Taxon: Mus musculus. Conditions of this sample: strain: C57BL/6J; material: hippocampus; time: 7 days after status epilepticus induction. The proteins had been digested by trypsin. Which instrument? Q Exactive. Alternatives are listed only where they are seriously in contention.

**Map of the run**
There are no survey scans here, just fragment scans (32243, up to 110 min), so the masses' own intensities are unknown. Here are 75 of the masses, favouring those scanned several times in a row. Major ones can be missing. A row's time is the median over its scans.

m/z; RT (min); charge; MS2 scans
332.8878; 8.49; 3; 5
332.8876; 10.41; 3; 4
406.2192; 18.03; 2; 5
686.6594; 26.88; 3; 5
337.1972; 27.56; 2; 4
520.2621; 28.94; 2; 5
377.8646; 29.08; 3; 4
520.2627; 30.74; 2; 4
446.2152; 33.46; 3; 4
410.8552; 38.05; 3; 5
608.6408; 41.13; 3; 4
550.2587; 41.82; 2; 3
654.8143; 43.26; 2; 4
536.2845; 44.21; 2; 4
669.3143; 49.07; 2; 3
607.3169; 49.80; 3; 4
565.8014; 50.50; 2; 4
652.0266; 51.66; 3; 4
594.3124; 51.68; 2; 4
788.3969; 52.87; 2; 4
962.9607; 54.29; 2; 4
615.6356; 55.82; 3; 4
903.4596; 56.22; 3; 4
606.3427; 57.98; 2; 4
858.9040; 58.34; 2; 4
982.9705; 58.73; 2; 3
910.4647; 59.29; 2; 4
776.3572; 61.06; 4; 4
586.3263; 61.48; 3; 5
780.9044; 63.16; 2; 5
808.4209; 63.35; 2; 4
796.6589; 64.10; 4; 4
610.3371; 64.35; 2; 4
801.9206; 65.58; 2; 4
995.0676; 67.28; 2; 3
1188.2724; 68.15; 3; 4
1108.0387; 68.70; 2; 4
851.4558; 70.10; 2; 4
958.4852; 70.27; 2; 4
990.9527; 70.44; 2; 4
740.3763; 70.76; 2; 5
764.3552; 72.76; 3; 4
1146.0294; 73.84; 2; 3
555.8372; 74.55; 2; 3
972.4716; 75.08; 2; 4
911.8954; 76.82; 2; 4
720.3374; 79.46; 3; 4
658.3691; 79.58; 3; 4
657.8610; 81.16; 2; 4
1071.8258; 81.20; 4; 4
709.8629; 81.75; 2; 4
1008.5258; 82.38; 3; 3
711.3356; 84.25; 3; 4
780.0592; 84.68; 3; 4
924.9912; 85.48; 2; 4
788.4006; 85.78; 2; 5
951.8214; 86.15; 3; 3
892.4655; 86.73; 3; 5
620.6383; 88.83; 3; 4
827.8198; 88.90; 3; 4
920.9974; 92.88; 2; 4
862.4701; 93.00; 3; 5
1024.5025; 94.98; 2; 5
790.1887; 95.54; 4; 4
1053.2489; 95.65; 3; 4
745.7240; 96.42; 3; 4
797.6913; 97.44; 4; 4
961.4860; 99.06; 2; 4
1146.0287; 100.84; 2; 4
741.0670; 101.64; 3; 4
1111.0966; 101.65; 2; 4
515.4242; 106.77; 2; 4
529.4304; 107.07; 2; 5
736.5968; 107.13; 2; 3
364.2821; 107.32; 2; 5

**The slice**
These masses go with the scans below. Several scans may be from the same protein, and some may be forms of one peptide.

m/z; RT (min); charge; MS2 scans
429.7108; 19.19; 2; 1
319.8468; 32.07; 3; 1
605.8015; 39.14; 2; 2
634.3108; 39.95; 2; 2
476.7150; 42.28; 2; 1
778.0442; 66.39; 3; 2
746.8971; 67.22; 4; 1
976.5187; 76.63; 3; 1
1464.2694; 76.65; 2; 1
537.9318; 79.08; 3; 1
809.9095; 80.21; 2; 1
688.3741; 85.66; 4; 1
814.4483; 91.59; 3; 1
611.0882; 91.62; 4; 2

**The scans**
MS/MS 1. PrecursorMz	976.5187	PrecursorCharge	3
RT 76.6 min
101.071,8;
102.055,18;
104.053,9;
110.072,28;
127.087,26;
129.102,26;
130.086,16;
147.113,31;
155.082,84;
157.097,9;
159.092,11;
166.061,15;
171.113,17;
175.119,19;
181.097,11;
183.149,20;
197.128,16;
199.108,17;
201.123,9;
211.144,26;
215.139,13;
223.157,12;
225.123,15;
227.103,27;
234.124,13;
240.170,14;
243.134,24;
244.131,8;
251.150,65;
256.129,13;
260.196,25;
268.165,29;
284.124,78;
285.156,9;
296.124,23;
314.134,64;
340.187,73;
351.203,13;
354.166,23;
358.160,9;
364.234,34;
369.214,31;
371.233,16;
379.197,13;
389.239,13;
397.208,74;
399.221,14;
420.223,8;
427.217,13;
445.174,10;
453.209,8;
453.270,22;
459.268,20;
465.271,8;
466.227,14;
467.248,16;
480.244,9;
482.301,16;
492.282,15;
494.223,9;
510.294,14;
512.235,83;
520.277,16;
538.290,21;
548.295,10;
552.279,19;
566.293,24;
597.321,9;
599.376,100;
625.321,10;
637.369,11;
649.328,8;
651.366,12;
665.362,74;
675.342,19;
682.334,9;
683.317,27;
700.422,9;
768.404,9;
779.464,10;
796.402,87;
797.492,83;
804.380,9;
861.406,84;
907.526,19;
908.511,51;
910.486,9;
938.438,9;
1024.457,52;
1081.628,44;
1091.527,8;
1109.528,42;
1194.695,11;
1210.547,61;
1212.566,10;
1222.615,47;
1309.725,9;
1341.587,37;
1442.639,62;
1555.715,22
Peak annotations:
y1 +K 147.113
y2 +L 260.196
y3 +E 389.239
y5 +PL 599.376
y6 +T 700.422
y10 1081.628
y12 +DL 1309.725
b2 +IH 251.150
b3 +I 364.234
b5 +SD 566.293
b6 +V 665.362
b7 +M 796.402
b10 +PTD 1109.528
b11 +L 1222.615
y1-H2O 129.102
y1-NH3 130.086
y3-H2O 371.233
y7-H2O 779.464
y8-H2O 907.526
y8-NH3 908.511
b10-H2O 1091.527
a2 223.157
a6 637.369
a7 768.404
internal-LPG 268.165
internal-GVQ 285.156
internal-PTD-H2O 296.124
internal-PTD 314.134
internal-PLE 340.187
internal-LED 358.160
internal-PTDL 427.217
internal-MPTD 445.174
internal-HISD 453.209
internal-PLEL 453.270
internal-PGLED 512.235
internal-PTPLE 538.290
internal-PGLEDL 625.321
internal-PTPLEL 651.366
imm(Q) 101.071
imm(E) 102.055
imm(M) 104.053
imm(H) 110.072
Plausible peptides:
- IHISDVMPTDLPGLEDLGVQPTPLELK (confidence 99%)
Source protein: NADH dehydrogenase [ubiquinone] 1 alpha subcomplex subunit 9, mitochondrial (Ndufa9, Q9DC69)
Probable co-eluting peptide: GPELLTM[Oxidation]WFGESEANVR, charge 2, m/z 976.46; its peaks: b2 155.082, y1 175.119, b3 284.124, b4 397.208, y4 459.268, b5 510.294, y6 675.342, y7 804.380, y8 861.406, y11 1341.587, y12 1442.639, y13 1555.715

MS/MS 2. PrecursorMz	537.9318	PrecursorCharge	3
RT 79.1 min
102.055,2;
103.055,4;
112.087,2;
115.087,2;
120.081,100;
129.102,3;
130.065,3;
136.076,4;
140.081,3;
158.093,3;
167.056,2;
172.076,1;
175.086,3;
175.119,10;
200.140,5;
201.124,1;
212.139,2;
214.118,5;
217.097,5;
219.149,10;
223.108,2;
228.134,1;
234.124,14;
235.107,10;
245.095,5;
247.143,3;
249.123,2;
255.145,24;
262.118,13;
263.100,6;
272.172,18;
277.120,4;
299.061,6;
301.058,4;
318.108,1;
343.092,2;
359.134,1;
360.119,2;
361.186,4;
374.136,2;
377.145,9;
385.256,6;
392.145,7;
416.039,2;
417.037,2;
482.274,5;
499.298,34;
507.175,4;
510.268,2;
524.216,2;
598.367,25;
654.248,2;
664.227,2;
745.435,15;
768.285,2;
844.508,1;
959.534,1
Peak annotations:
y1 +R 175.119
y2 +P 272.172
y3 +I 385.256
y4 +N 499.298
y5 +V 598.367
y6 +F 745.435
y7 +V 844.508
y8 +D 959.534
b2 +NF 262.118
b3 +D 377.145
b4 +F 524.216
b6 +ED 768.285
y1-NH3 158.093
y2-NH3 255.145
y4-NH3 482.274
b2-NH3 245.095
b3-H2O 359.134
b3-NH3 360.119
a2 234.124
internal-NI-CO 200.140
internal-VN 214.118
internal-VF-CO 219.149
internal-NI 228.134
internal-FD-CO 235.107
internal-VF 247.143
internal-FE-CO 249.123
internal-FD 263.100
internal-FE 277.120
internal-FVN 361.186
internal-DFE-H2O 374.136
internal-DFE 392.145
internal-DFED 507.175
imm(E) 102.055
imm(R-NH3) 112.087
imm(F) 120.081
Plausible peptides:
- NFDFEDVFVNIPR (confidence 99%)
Source protein: NADH dehydrogenase [ubiquinone] 1 alpha subcomplex subunit 9, mitochondrial (Ndufa9, Q9DC69)

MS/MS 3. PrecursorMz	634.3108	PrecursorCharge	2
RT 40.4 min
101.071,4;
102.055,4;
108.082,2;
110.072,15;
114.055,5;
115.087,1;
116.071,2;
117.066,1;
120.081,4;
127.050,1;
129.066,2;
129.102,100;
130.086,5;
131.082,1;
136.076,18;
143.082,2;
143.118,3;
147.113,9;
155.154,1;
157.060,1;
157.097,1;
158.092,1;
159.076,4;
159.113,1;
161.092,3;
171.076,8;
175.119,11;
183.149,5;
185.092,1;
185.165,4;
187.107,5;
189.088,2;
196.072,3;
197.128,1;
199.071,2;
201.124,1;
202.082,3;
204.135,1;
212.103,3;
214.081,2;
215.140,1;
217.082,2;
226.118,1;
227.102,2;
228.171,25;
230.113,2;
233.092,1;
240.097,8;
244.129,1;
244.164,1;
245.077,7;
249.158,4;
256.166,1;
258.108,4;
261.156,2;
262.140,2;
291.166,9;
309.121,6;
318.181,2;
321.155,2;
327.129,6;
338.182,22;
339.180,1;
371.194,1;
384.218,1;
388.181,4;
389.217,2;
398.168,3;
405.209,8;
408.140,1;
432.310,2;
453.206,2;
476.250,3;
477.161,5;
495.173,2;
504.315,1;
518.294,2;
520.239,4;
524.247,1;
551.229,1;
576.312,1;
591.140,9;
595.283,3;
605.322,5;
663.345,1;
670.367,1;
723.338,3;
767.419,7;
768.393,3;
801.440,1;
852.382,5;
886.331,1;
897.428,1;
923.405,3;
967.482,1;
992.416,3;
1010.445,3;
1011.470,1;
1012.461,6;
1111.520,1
Peak annotations:
y1 +K 147.113
y2 +G 204.135
y3 +S 291.166
y4 +N 405.209
y5 +L 518.294
y6 +S 605.322
y7 +Y 768.393
y8 +E 897.428
y9 +D 1012.461
y10 +V 1111.520
b1 +[Carbamidomethyl]-V 157.097
b2 +V 256.166
b3 +D 371.194
y1-NH3 130.086
y2-NH3 187.107
y4-NH3 388.181
a1 129.102
a2 228.171
internal-SL 201.124
internal-NS 202.082
internal-DE-CO 217.082
internal-DE 245.077
internal-DEY 408.140
internal-DEYS 495.173
imm(E) 102.055
imm(Y) 136.076
Plausible peptides:
- [Carbamidomethyl]-VVDEYSLNSGK (confidence 90%)
Source protein: Hexokinase-1 (Hk1, P17710)

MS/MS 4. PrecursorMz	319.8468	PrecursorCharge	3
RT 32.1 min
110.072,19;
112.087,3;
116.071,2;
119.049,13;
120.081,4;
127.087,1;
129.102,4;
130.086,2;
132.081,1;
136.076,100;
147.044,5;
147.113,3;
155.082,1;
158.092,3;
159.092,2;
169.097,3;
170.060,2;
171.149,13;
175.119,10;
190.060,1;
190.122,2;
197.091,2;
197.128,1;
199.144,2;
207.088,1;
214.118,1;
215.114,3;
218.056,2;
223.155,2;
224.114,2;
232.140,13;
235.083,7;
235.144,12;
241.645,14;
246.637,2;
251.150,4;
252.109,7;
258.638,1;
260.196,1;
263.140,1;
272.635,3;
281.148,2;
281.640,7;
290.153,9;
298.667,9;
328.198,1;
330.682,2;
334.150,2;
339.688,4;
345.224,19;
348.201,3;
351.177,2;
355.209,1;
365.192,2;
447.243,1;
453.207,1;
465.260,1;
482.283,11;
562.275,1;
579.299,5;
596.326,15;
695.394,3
Peak annotations:
y1 +R 175.119
y2 +G 232.140
y3 +L 345.224
y4 +H 482.283
y4 2+ 241.645
y5 +N 596.326
y5 2+ 298.667
y6 +V 695.394
y6 2+ 348.201
b2 +YV 263.140
y1-NH3 158.092
y2-NH3 215.114
y3-NH3 328.198
y4-NH3 465.260
y5-NH3 579.299
y5-NH3 2+ 290.153
y6-NH3 2+ 339.688
a2 235.144
internal-VV-CO 171.149
internal-VV 199.144
internal-VN 214.118
internal-HL-CO 223.155
internal-NH-CO 224.114
internal-HL 251.150
internal-NH 252.109
internal-VNH 351.177
internal-NHL 365.192
imm(H) 110.072
imm(R-NH3) 112.087
imm(Y) 136.076
Plausible peptides:
- YVVNHLGR (confidence 99%)
Source protein: NADH dehydrogenase [ubiquinone] 1 alpha subcomplex subunit 9, mitochondrial (Ndufa9, Q9DC69)

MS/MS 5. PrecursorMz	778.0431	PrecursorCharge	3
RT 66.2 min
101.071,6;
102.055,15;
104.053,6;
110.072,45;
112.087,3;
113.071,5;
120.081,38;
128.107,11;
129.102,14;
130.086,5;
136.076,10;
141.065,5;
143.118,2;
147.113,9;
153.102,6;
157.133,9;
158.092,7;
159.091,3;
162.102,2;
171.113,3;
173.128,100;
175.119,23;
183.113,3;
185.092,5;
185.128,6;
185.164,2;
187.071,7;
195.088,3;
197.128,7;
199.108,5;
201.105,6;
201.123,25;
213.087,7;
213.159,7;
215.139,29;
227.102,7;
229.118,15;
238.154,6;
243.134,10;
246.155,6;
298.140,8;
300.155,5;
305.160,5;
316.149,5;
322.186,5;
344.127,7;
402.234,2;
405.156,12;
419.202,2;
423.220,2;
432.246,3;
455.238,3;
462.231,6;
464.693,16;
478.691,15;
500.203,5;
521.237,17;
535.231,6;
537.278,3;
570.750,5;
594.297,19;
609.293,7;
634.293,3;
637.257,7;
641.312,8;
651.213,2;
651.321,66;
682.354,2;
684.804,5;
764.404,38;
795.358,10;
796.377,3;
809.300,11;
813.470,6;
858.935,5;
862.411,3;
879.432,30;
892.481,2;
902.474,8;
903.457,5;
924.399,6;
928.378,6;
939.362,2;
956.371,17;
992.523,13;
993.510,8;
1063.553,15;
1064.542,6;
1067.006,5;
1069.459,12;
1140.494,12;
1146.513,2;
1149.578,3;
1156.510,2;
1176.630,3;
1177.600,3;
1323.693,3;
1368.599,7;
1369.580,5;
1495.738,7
Peak annotations:
y1 +R 175.119
y2 +F 322.186
y4 +TN 537.278
y5 +G 594.297
y6 +G 651.321
y7 +L 764.404
y8 +D 879.432
y9 +L 992.523
y10 +A 1063.553
y11 +L 1176.630
y12 +F 1323.693
y14 +GD 1495.738
b2 +SI 201.123
y1-NH3 158.092
y2-NH3 305.160
y3-NH3 419.202
y6-NH3 634.293
y8-NH3 862.411
b2-H2O 183.113
a2 173.128
internal-LG-CO 143.118
internal-LA-CO 157.133
internal-LG 171.113
internal-PD-CO 185.092
internal-LA 185.128
internal-HG 195.088
internal-PD 213.087
internal-LD 229.118
internal-ALD 300.155
internal-PDGTEH 637.257
imm(E) 102.055
imm(H) 110.072
imm(R-NH3) 112.087
imm(F) 120.081
Plausible peptides:
- SIPDGTEHGDFLALDLGGTNFR (confidence 98%)
Source protein: Hexokinase-1 (Hk1, P17710)

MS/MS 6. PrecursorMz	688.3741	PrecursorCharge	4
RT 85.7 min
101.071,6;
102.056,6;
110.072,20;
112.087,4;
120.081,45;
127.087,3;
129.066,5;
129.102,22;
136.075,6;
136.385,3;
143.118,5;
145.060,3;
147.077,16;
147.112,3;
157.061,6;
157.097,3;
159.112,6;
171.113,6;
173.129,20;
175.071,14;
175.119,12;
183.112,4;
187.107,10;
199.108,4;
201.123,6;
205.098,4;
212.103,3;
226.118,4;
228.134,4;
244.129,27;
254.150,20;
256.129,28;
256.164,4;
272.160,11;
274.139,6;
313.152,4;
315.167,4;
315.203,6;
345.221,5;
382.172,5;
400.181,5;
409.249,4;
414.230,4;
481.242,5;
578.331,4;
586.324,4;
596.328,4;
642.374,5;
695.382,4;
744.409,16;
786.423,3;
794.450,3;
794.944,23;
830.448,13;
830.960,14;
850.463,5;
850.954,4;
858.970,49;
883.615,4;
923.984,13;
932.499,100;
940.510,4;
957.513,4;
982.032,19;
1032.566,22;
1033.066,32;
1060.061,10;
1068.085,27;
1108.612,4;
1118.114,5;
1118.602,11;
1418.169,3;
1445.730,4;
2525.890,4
Against scan 4, the neutral mass is about 1792.95 Da heavier. Shared peaks include that scan's y1, y3, y5 and y6.
Peak annotations:
y1 +R 175.119
y3 +LG 345.221
y5 +NH 596.328
y6 +V 695.382
y7 +V 794.450
y8 +Y 957.513
y11 2+ +LGR 642.374
y13 2+ +GF 744.409
y14 2+ +T 794.944
y15 2+ +A 830.448
y16 2+ +G 858.970
y17 2+ +F 932.499
y18 2+ +V 982.032
y19 2+ +T 1032.566
y20 2+ +A 1068.085
b2 +SS 175.071
b3 +V 274.139
y8-NH3 940.510
y14-NH3 2+ 786.423
y16-NH3 2+ 850.463
y17-NH3 2+ 923.984
y21-H2O 2+ 1108.612
b2-H2O 157.061
b3-H2O 256.129
b5-H2O 400.181
a2 147.077
internal-GA-CO 101.071
internal-GA 129.066
internal-GV-CO 129.102
internal-VA-CO 143.118
internal-SG 145.060
internal-GV 157.097
internal-SV-CO 159.112
internal-VA 171.113
internal-TV-CO 173.129
internal-TV-H2O 183.112
internal-SV 187.107
internal-TV 201.123
internal-FG 205.098
internal-VSG-H2O 226.118
internal-VSG 244.129
internal-VAT-H2O 254.150
internal-GVV 256.164
internal-VAT 272.160
imm(H) 110.072
imm(R-NH3) 112.087
imm(F) 120.081
imm(Y) 136.075
y19 2+ isotope 1033.066
Plausible peptides:
- SSVSGVVATVFGATGFLGRYVVNHLGR (confidence 99%)
Source protein: NADH dehydrogenase [ubiquinone] 1 alpha subcomplex subunit 9, mitochondrial (Ndufa9, Q9DC69)

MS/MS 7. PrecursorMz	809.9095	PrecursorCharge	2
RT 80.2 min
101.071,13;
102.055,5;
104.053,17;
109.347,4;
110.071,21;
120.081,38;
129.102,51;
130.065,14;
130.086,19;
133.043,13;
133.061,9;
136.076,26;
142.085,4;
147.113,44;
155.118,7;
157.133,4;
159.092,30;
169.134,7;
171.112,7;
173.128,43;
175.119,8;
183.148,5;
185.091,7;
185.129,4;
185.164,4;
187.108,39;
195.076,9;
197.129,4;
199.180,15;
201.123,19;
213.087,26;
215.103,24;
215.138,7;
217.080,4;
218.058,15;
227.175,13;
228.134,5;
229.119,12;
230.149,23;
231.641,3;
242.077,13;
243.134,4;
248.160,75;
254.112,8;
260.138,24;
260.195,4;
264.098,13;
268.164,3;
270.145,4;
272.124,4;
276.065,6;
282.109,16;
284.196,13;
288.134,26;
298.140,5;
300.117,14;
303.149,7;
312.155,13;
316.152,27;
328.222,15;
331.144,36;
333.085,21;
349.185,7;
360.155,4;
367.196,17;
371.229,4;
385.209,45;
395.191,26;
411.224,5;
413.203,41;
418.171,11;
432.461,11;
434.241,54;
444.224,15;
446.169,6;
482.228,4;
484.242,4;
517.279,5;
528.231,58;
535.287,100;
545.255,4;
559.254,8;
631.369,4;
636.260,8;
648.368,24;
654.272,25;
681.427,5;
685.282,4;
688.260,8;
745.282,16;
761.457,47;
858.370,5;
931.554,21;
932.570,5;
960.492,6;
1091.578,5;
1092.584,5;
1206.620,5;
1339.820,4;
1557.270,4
Peak annotations:
y1 +K 147.113
y2 +T 248.160
y3 +W 434.241
y4 +T 535.287
y5 +I 648.368
y6 +L 761.457
y8 +GI 931.554
y10 +DC[Carbamidomethyl] 1206.620
b2 +[Gln->pyro-Glu]-QT 213.087
b3 +S 300.117
b4 +L 413.203
b5 +D 528.231
b6 +C[Carbamidomethyl] 688.260
b7 +G 745.282
b8 +I 858.370
y1-H2O 129.102
y1-NH3 130.086
y2-H2O 230.149
y4-H2O 517.279
b2-H2O 195.076
b3-H2O 282.109
b4-H2O 395.191
a2 185.091
a3 272.124
a4 385.209
internal-GI 171.112
internal-SL-CO 173.128
internal-IT-H2O 197.129
internal-IL-CO 199.180
internal-SL 201.123
internal-IT 215.138
internal-C[Carbamidomethyl]G 218.058
internal-IL 227.175
internal-LD 229.119
internal-TW-CO 260.138
internal-DC[Carbamidomethyl] 276.065
internal-GIL 284.196
internal-TW 288.134
internal-SLD-H2O 298.140
internal-SLD 316.152
internal-LIT 328.222
internal-C[Carbamidomethyl]GI 331.144
internal-DC[Carbamidomethyl]G 333.085
internal-C[Carbamidomethyl]GIL 444.224
internal-LDC[Carbamidomethyl]G 446.169
imm(Q) 101.071
imm(C(cam)) 133.043
imm(W) 159.092
Plausible peptides:
- [Gln->pyro-Glu]-QTSLDC[Carbamidomethyl]GILITWTK (confidence 99%)
Source protein: Hexokinase-1 (Hk1, P17710)

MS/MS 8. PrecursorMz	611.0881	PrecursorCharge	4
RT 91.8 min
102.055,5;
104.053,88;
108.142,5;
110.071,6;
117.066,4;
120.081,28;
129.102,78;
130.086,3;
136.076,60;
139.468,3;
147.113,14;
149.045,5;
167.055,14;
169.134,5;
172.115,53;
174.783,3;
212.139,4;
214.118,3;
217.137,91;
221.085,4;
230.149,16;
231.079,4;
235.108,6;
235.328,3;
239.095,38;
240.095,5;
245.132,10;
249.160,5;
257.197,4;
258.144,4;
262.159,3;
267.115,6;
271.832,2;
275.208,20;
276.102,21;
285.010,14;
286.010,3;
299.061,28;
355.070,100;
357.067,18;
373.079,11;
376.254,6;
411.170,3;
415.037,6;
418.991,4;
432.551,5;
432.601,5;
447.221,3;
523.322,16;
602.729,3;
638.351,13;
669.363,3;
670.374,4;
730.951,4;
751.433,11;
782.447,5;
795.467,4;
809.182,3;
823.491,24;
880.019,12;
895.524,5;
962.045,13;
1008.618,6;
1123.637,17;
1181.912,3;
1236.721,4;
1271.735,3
Peak annotations:
y1 +K 147.113
y2 +K 275.208
y3 +T 376.254
y4 +F 523.322
y5 +D 638.351
y6 +I 751.433
y14 2+ 823.491
y15 2+ +L 880.019
b2 +MI 245.132
y1-H2O 129.102
y1-NH3 130.086
y2-H2O 257.197
a2 217.137
internal-TK-H2O 212.139
internal-TK 230.149
internal-ISG 258.144
internal-SGM 276.102
imm(E) 102.055
imm(M) 104.053
imm(F) 120.081
imm(Y) 136.076
Plausible peptides:
- MISGMYLGEIVRNILIDFTKK (confidence 90%)
Source protein: Hexokinase-1 (Hk1, P17710)

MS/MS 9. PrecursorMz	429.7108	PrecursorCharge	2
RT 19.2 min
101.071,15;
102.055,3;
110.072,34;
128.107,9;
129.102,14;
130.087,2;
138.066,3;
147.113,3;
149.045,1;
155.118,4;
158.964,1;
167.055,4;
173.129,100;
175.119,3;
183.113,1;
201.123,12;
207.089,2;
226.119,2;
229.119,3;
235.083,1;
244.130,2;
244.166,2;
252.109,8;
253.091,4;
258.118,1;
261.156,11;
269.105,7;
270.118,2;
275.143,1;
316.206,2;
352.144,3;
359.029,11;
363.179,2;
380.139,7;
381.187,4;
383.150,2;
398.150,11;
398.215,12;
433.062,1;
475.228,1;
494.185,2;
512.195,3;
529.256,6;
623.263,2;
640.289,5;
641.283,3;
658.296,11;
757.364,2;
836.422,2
Peak annotations:
y1 +K 147.113
y2 +N 261.156
y3 +H 398.215
y4 +M 529.256
y5 +E 658.296
y6 +V 757.364
b2 +TV 201.123
y1-H2O 129.102
y1-NH3 130.087
y2-NH3 244.130
y3-NH3 381.187
y5-H2O 640.289
b2-H2O 183.113
a2 173.129
internal-VE 229.119
internal-HN 252.109
internal-MH 269.105
internal-EMH-H2O 380.139
internal-MHN 383.150
internal-EMH 398.150
internal-EMHN 512.195
imm(E) 102.055
imm(H) 110.072
Plausible peptides:
- TVEMHNK (confidence 99%)
Source protein: Hexokinase-1 (Hk1, P17710)

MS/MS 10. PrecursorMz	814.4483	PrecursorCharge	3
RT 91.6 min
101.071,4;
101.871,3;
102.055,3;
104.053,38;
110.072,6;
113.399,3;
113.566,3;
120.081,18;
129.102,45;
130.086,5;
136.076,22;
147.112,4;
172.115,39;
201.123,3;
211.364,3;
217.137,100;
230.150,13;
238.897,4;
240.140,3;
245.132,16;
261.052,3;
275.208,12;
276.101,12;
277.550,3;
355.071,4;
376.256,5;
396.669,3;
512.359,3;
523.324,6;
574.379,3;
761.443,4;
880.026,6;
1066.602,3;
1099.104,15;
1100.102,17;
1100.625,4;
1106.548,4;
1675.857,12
Same neutral mass as scan 8, in a different charge state and at about the same time. The peaks in common include scan 8's b2, y1, y2, y3, y4 and y15 2+.
Peak annotations:
y1 +K 147.112
y2 +K 275.208
y3 +T 376.256
y4 +F 523.324
y15 2+ 880.026
y19 2+ 1099.104
b2 +MI 245.132
y1-H2O 129.102
y1-NH3 130.086
a2 217.137
internal-IS 201.123
internal-TK 230.150
internal-SGM 276.101
imm(E) 102.055
imm(M) 104.053
imm(F) 120.081
imm(Y) 136.076
Plausible peptides:
- MISGMYLGEIVRNILIDFTKK (confidence 90%)
Source protein: Hexokinase-1 (Hk1, P17710)

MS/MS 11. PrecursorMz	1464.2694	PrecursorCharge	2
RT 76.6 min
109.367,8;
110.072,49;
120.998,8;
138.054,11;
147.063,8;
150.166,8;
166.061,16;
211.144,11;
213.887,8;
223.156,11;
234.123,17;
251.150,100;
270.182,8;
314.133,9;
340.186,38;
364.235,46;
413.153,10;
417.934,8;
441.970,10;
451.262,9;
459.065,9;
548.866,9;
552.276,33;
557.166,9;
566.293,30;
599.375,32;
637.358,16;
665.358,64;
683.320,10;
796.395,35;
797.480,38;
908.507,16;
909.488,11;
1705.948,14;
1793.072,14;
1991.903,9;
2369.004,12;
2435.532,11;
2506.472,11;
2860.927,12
Same neutral mass as scan 1, in a different charge state and at about the same time. The peaks in common include scan 1's b2, b3, b5, b6, b7 and y5.
Peak annotations:
y5 599.375
y7 +PT 797.480
y16 1705.948
b2 +IH 251.150
b3 +I 364.235
b4 +S 451.262
b5 +D 566.293
b6 +V 665.358
b7 +M 796.395
y8-NH3 908.507
a2 223.156
internal-LP 211.144
internal-LGV 270.182
internal-PTD 314.133
internal-PLE 340.186
imm(H) 110.072
Plausible peptides:
- IHISDVMPTDLPGLEDLGVQPTPLELK (confidence 90%)
Source protein: NADH dehydrogenase [ubiquinone] 1 alpha subcomplex subunit 9, mitochondrial (Ndufa9, Q9DC69)

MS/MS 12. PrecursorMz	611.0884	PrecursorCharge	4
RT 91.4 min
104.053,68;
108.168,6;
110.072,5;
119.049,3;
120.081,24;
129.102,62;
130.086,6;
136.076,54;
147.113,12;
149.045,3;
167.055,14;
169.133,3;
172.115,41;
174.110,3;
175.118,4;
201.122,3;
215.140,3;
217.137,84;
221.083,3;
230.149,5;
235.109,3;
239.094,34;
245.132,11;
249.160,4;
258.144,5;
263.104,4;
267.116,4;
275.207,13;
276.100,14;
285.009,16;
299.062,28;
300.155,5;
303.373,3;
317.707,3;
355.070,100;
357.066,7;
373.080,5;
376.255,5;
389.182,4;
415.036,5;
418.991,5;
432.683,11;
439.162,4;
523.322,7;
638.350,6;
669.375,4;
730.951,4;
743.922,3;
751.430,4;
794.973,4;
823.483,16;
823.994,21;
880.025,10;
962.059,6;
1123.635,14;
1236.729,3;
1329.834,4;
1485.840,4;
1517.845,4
Same precursor as scan 8 and at about the same time. Recurring here: that scan's y1, y2, y3, y4, y5, y6, y14 2+ and y15 2+.
Peak annotations:
y1 +K 147.113
y2 +K 275.207
y3 +T 376.255
y4 +F 523.322
y5 +D 638.350
y6 +I 751.430
y13 2+ 794.973
y14 2+ +G 823.483
y15 2+ +L 880.025
b2 +MI 245.132
b4 +SG 389.182
y1-H2O 129.102
y1-NH3 130.086
a2 217.137
internal-IS 201.122
internal-TK 230.149
internal-DF-CO 235.109
internal-ISG 258.144
internal-DF 263.104
internal-SGM 276.100
internal-LGE 300.155
internal-SGMY 439.162
imm(M) 104.053
imm(F) 120.081
imm(Y) 136.076
Plausible peptides:
- MISGMYLGEIVRNILIDFTKK (confidence 99%)
Source protein: Hexokinase-1 (Hk1, P17710)

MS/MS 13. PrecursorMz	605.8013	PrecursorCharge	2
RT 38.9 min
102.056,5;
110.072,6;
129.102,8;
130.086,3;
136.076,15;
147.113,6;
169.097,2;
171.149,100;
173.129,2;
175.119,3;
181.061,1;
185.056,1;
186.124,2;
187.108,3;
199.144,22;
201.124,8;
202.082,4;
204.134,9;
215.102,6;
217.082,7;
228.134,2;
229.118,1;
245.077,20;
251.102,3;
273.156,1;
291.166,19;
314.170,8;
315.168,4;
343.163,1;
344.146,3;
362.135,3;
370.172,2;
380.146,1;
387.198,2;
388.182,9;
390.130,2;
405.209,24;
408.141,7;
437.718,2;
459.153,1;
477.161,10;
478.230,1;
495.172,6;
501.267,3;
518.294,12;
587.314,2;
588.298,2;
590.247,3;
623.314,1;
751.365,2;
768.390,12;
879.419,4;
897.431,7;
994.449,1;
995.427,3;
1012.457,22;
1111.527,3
Compared with scan 3, the neutral mass is about 57.02 Da lighter. The peaks in common include that scan's y2, y3, y4, y5, y7, y8, y9 and y10. Moved by the same mass: that scan's b2 to 199.144, b3 to 314.170.
Peak annotations:
y1 +K 147.113
y2 +G 204.134
y3 +S 291.166
y4 +N 405.209
y5 +L 518.294
y7 +YS 768.390
y8 +E 897.431
y9 +D 1012.457
y10 +V 1111.527
b2 +VV 199.144
b3 +D 314.170
y1-H2O 129.102
y1-NH3 130.086
y2-H2O 186.124
y2-NH3 187.108
y3-H2O 273.156
y4-H2O 387.198
y4-NH3 388.182
y5-NH3 501.267
y6-H2O 587.314
y6-NH3 588.298
y7-NH3 751.365
y8-H2O 879.419
y9-H2O 994.449
y9-NH3 995.427
a2 171.149
internal-SL-CO 173.129
internal-SL 201.124
internal-NS 202.082
internal-VD 215.102
internal-DE-CO 217.082
internal-LN 228.134
internal-DE 245.077
internal-YS 251.102
internal-SLN 315.168
internal-VDE 344.146
internal-EYS-H2O 362.135
internal-EYS 380.146
internal-DEY-H2O 390.130
internal-DEY 408.141
internal-YSLN 478.230
internal-DEYS 495.172
imm(E) 102.056
imm(Y) 136.076
Plausible peptides:
- VVDEYSLNSGK (confidence 99%)
Source protein: Hexokinase-1 (Hk1, P17710)

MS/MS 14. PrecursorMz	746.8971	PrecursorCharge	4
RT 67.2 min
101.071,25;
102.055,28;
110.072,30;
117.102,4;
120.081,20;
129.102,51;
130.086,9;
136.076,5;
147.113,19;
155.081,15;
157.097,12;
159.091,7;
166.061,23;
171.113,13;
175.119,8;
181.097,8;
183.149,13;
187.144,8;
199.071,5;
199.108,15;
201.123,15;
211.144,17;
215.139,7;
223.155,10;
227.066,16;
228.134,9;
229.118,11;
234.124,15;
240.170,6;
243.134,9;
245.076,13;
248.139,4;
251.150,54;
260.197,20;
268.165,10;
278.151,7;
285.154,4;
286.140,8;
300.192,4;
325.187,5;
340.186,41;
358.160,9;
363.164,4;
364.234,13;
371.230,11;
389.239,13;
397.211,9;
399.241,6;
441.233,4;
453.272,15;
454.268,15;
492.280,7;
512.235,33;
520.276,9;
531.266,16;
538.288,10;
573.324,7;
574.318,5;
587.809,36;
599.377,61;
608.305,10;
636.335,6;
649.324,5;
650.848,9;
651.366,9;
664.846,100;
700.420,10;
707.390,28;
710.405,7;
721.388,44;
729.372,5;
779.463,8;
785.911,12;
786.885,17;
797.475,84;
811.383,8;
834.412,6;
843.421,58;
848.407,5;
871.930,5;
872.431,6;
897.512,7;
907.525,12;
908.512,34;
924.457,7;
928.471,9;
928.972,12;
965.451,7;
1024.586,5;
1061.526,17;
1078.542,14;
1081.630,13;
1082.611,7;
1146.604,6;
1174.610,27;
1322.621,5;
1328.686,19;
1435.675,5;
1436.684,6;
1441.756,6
Peak annotations: -
Plausible peptides: not identified

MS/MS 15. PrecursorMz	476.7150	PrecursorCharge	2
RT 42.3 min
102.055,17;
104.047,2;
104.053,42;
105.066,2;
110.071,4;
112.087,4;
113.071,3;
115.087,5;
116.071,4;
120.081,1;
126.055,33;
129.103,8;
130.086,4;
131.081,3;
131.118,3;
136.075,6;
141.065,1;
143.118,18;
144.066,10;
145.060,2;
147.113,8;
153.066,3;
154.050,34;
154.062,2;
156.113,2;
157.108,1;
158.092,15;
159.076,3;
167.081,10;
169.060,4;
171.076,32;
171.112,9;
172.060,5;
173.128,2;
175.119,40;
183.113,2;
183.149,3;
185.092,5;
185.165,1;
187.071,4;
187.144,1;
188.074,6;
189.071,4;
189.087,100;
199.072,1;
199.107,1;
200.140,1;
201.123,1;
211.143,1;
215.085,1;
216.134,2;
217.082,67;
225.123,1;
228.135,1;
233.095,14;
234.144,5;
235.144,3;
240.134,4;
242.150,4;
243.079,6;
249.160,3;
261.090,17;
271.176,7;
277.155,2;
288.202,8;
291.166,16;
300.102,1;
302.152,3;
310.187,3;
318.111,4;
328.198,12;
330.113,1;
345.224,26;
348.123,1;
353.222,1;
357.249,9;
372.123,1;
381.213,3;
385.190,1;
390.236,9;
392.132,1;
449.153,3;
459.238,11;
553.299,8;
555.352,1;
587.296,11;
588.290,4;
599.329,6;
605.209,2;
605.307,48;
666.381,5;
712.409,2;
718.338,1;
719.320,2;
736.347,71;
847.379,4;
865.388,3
Peak annotations:
y1 +R 175.119
y2 +L 288.202
y3 +G 345.224
y5 +EM 605.307
y6 +M 736.347
y7 +E 865.388
b2 +SE 217.082
b3 +M 348.123
y1-H2O 157.108
y1-NH3 158.092
y2-NH3 271.176
y3-NH3 328.198
y4-NH3 459.238
y5-H2O 587.296
y6-H2O 718.338
y6-NH3 719.320
y7-H2O 847.379
b2-H2O 199.072
b3-H2O 330.113
a2 189.087
internal-GL-CO 143.118
internal-GL 171.112
internal-EM-CO 233.095
internal-EM-H2O 243.079
internal-EM 261.090
internal-EMG-H2O 300.102
internal-MGL 302.152
internal-EMG 318.111
internal-MEM 392.132
internal-MEMG 449.153
imm(E) 102.055
imm(M) 104.053
imm(R-NH3) 112.087
Plausible peptides:
- SEMEMGLR (confidence 99%)
Source protein: Hexokinase-1 (Hk1, P17710)
Probable co-eluting peptide: EGVLYVGSK, charge 2, m/z 476.26; its peaks: y1 147.113, b2 187.071, y2 234.144, y3 291.166, y4 390.236, y5 553.299, y6 666.381

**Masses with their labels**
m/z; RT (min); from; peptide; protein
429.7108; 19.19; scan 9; TVEMHNK; Hk1
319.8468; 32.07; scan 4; YVVNHLGR; Ndufa9
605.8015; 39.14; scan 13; VVDEYSLNSGK; Hk1
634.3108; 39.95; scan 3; [Carbamidomethyl]-VVDEYSLNSGK; Hk1
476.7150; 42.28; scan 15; SEMEMGLR; Hk1
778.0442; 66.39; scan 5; SIPDGTEHGDFLALDLGGTNFR; Hk1
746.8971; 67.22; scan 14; unknown; -
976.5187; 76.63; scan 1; IHISDVMPTDLPGLEDLGVQPTPLELK; Ndufa9
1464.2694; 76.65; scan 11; IHISDVMPTDLPGLEDLGVQPTPLELK; Ndufa9
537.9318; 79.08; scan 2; NFDFEDVFVNIPR; Ndufa9
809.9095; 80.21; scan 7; [Gln->pyro-Glu]-QTSLDC[Carbamidomethyl]GILITWTK; Hk1
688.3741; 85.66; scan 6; SSVSGVVATVFGATGFLGRYVVNHLGR; Ndufa9
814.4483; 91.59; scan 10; MISGMYLGEIVRNILIDFTKK; Hk1
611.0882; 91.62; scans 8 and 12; MISGMYLGEIVRNILIDFTKK; Hk1

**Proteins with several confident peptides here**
- Scans 1, 2, 4, 6 and 11: 4 peptides of NADH dehydrogenase [ubiquinone] 1 alpha subcomplex subunit 9, mitochondrial (Ndufa9, Q9DC69). These scans cover residues 49-75, 138-150 and 322-348 of its 377 residues.
- Scans 3, 5, 7, 8, 9, 10, 12, 13 and 15: 6 peptides of Hexokinase-1 (Hk1, P17710). These scans cover residues 549-556, 574-595, 608-614, 664-677, 784-794 and 800-820 of its 974 residues.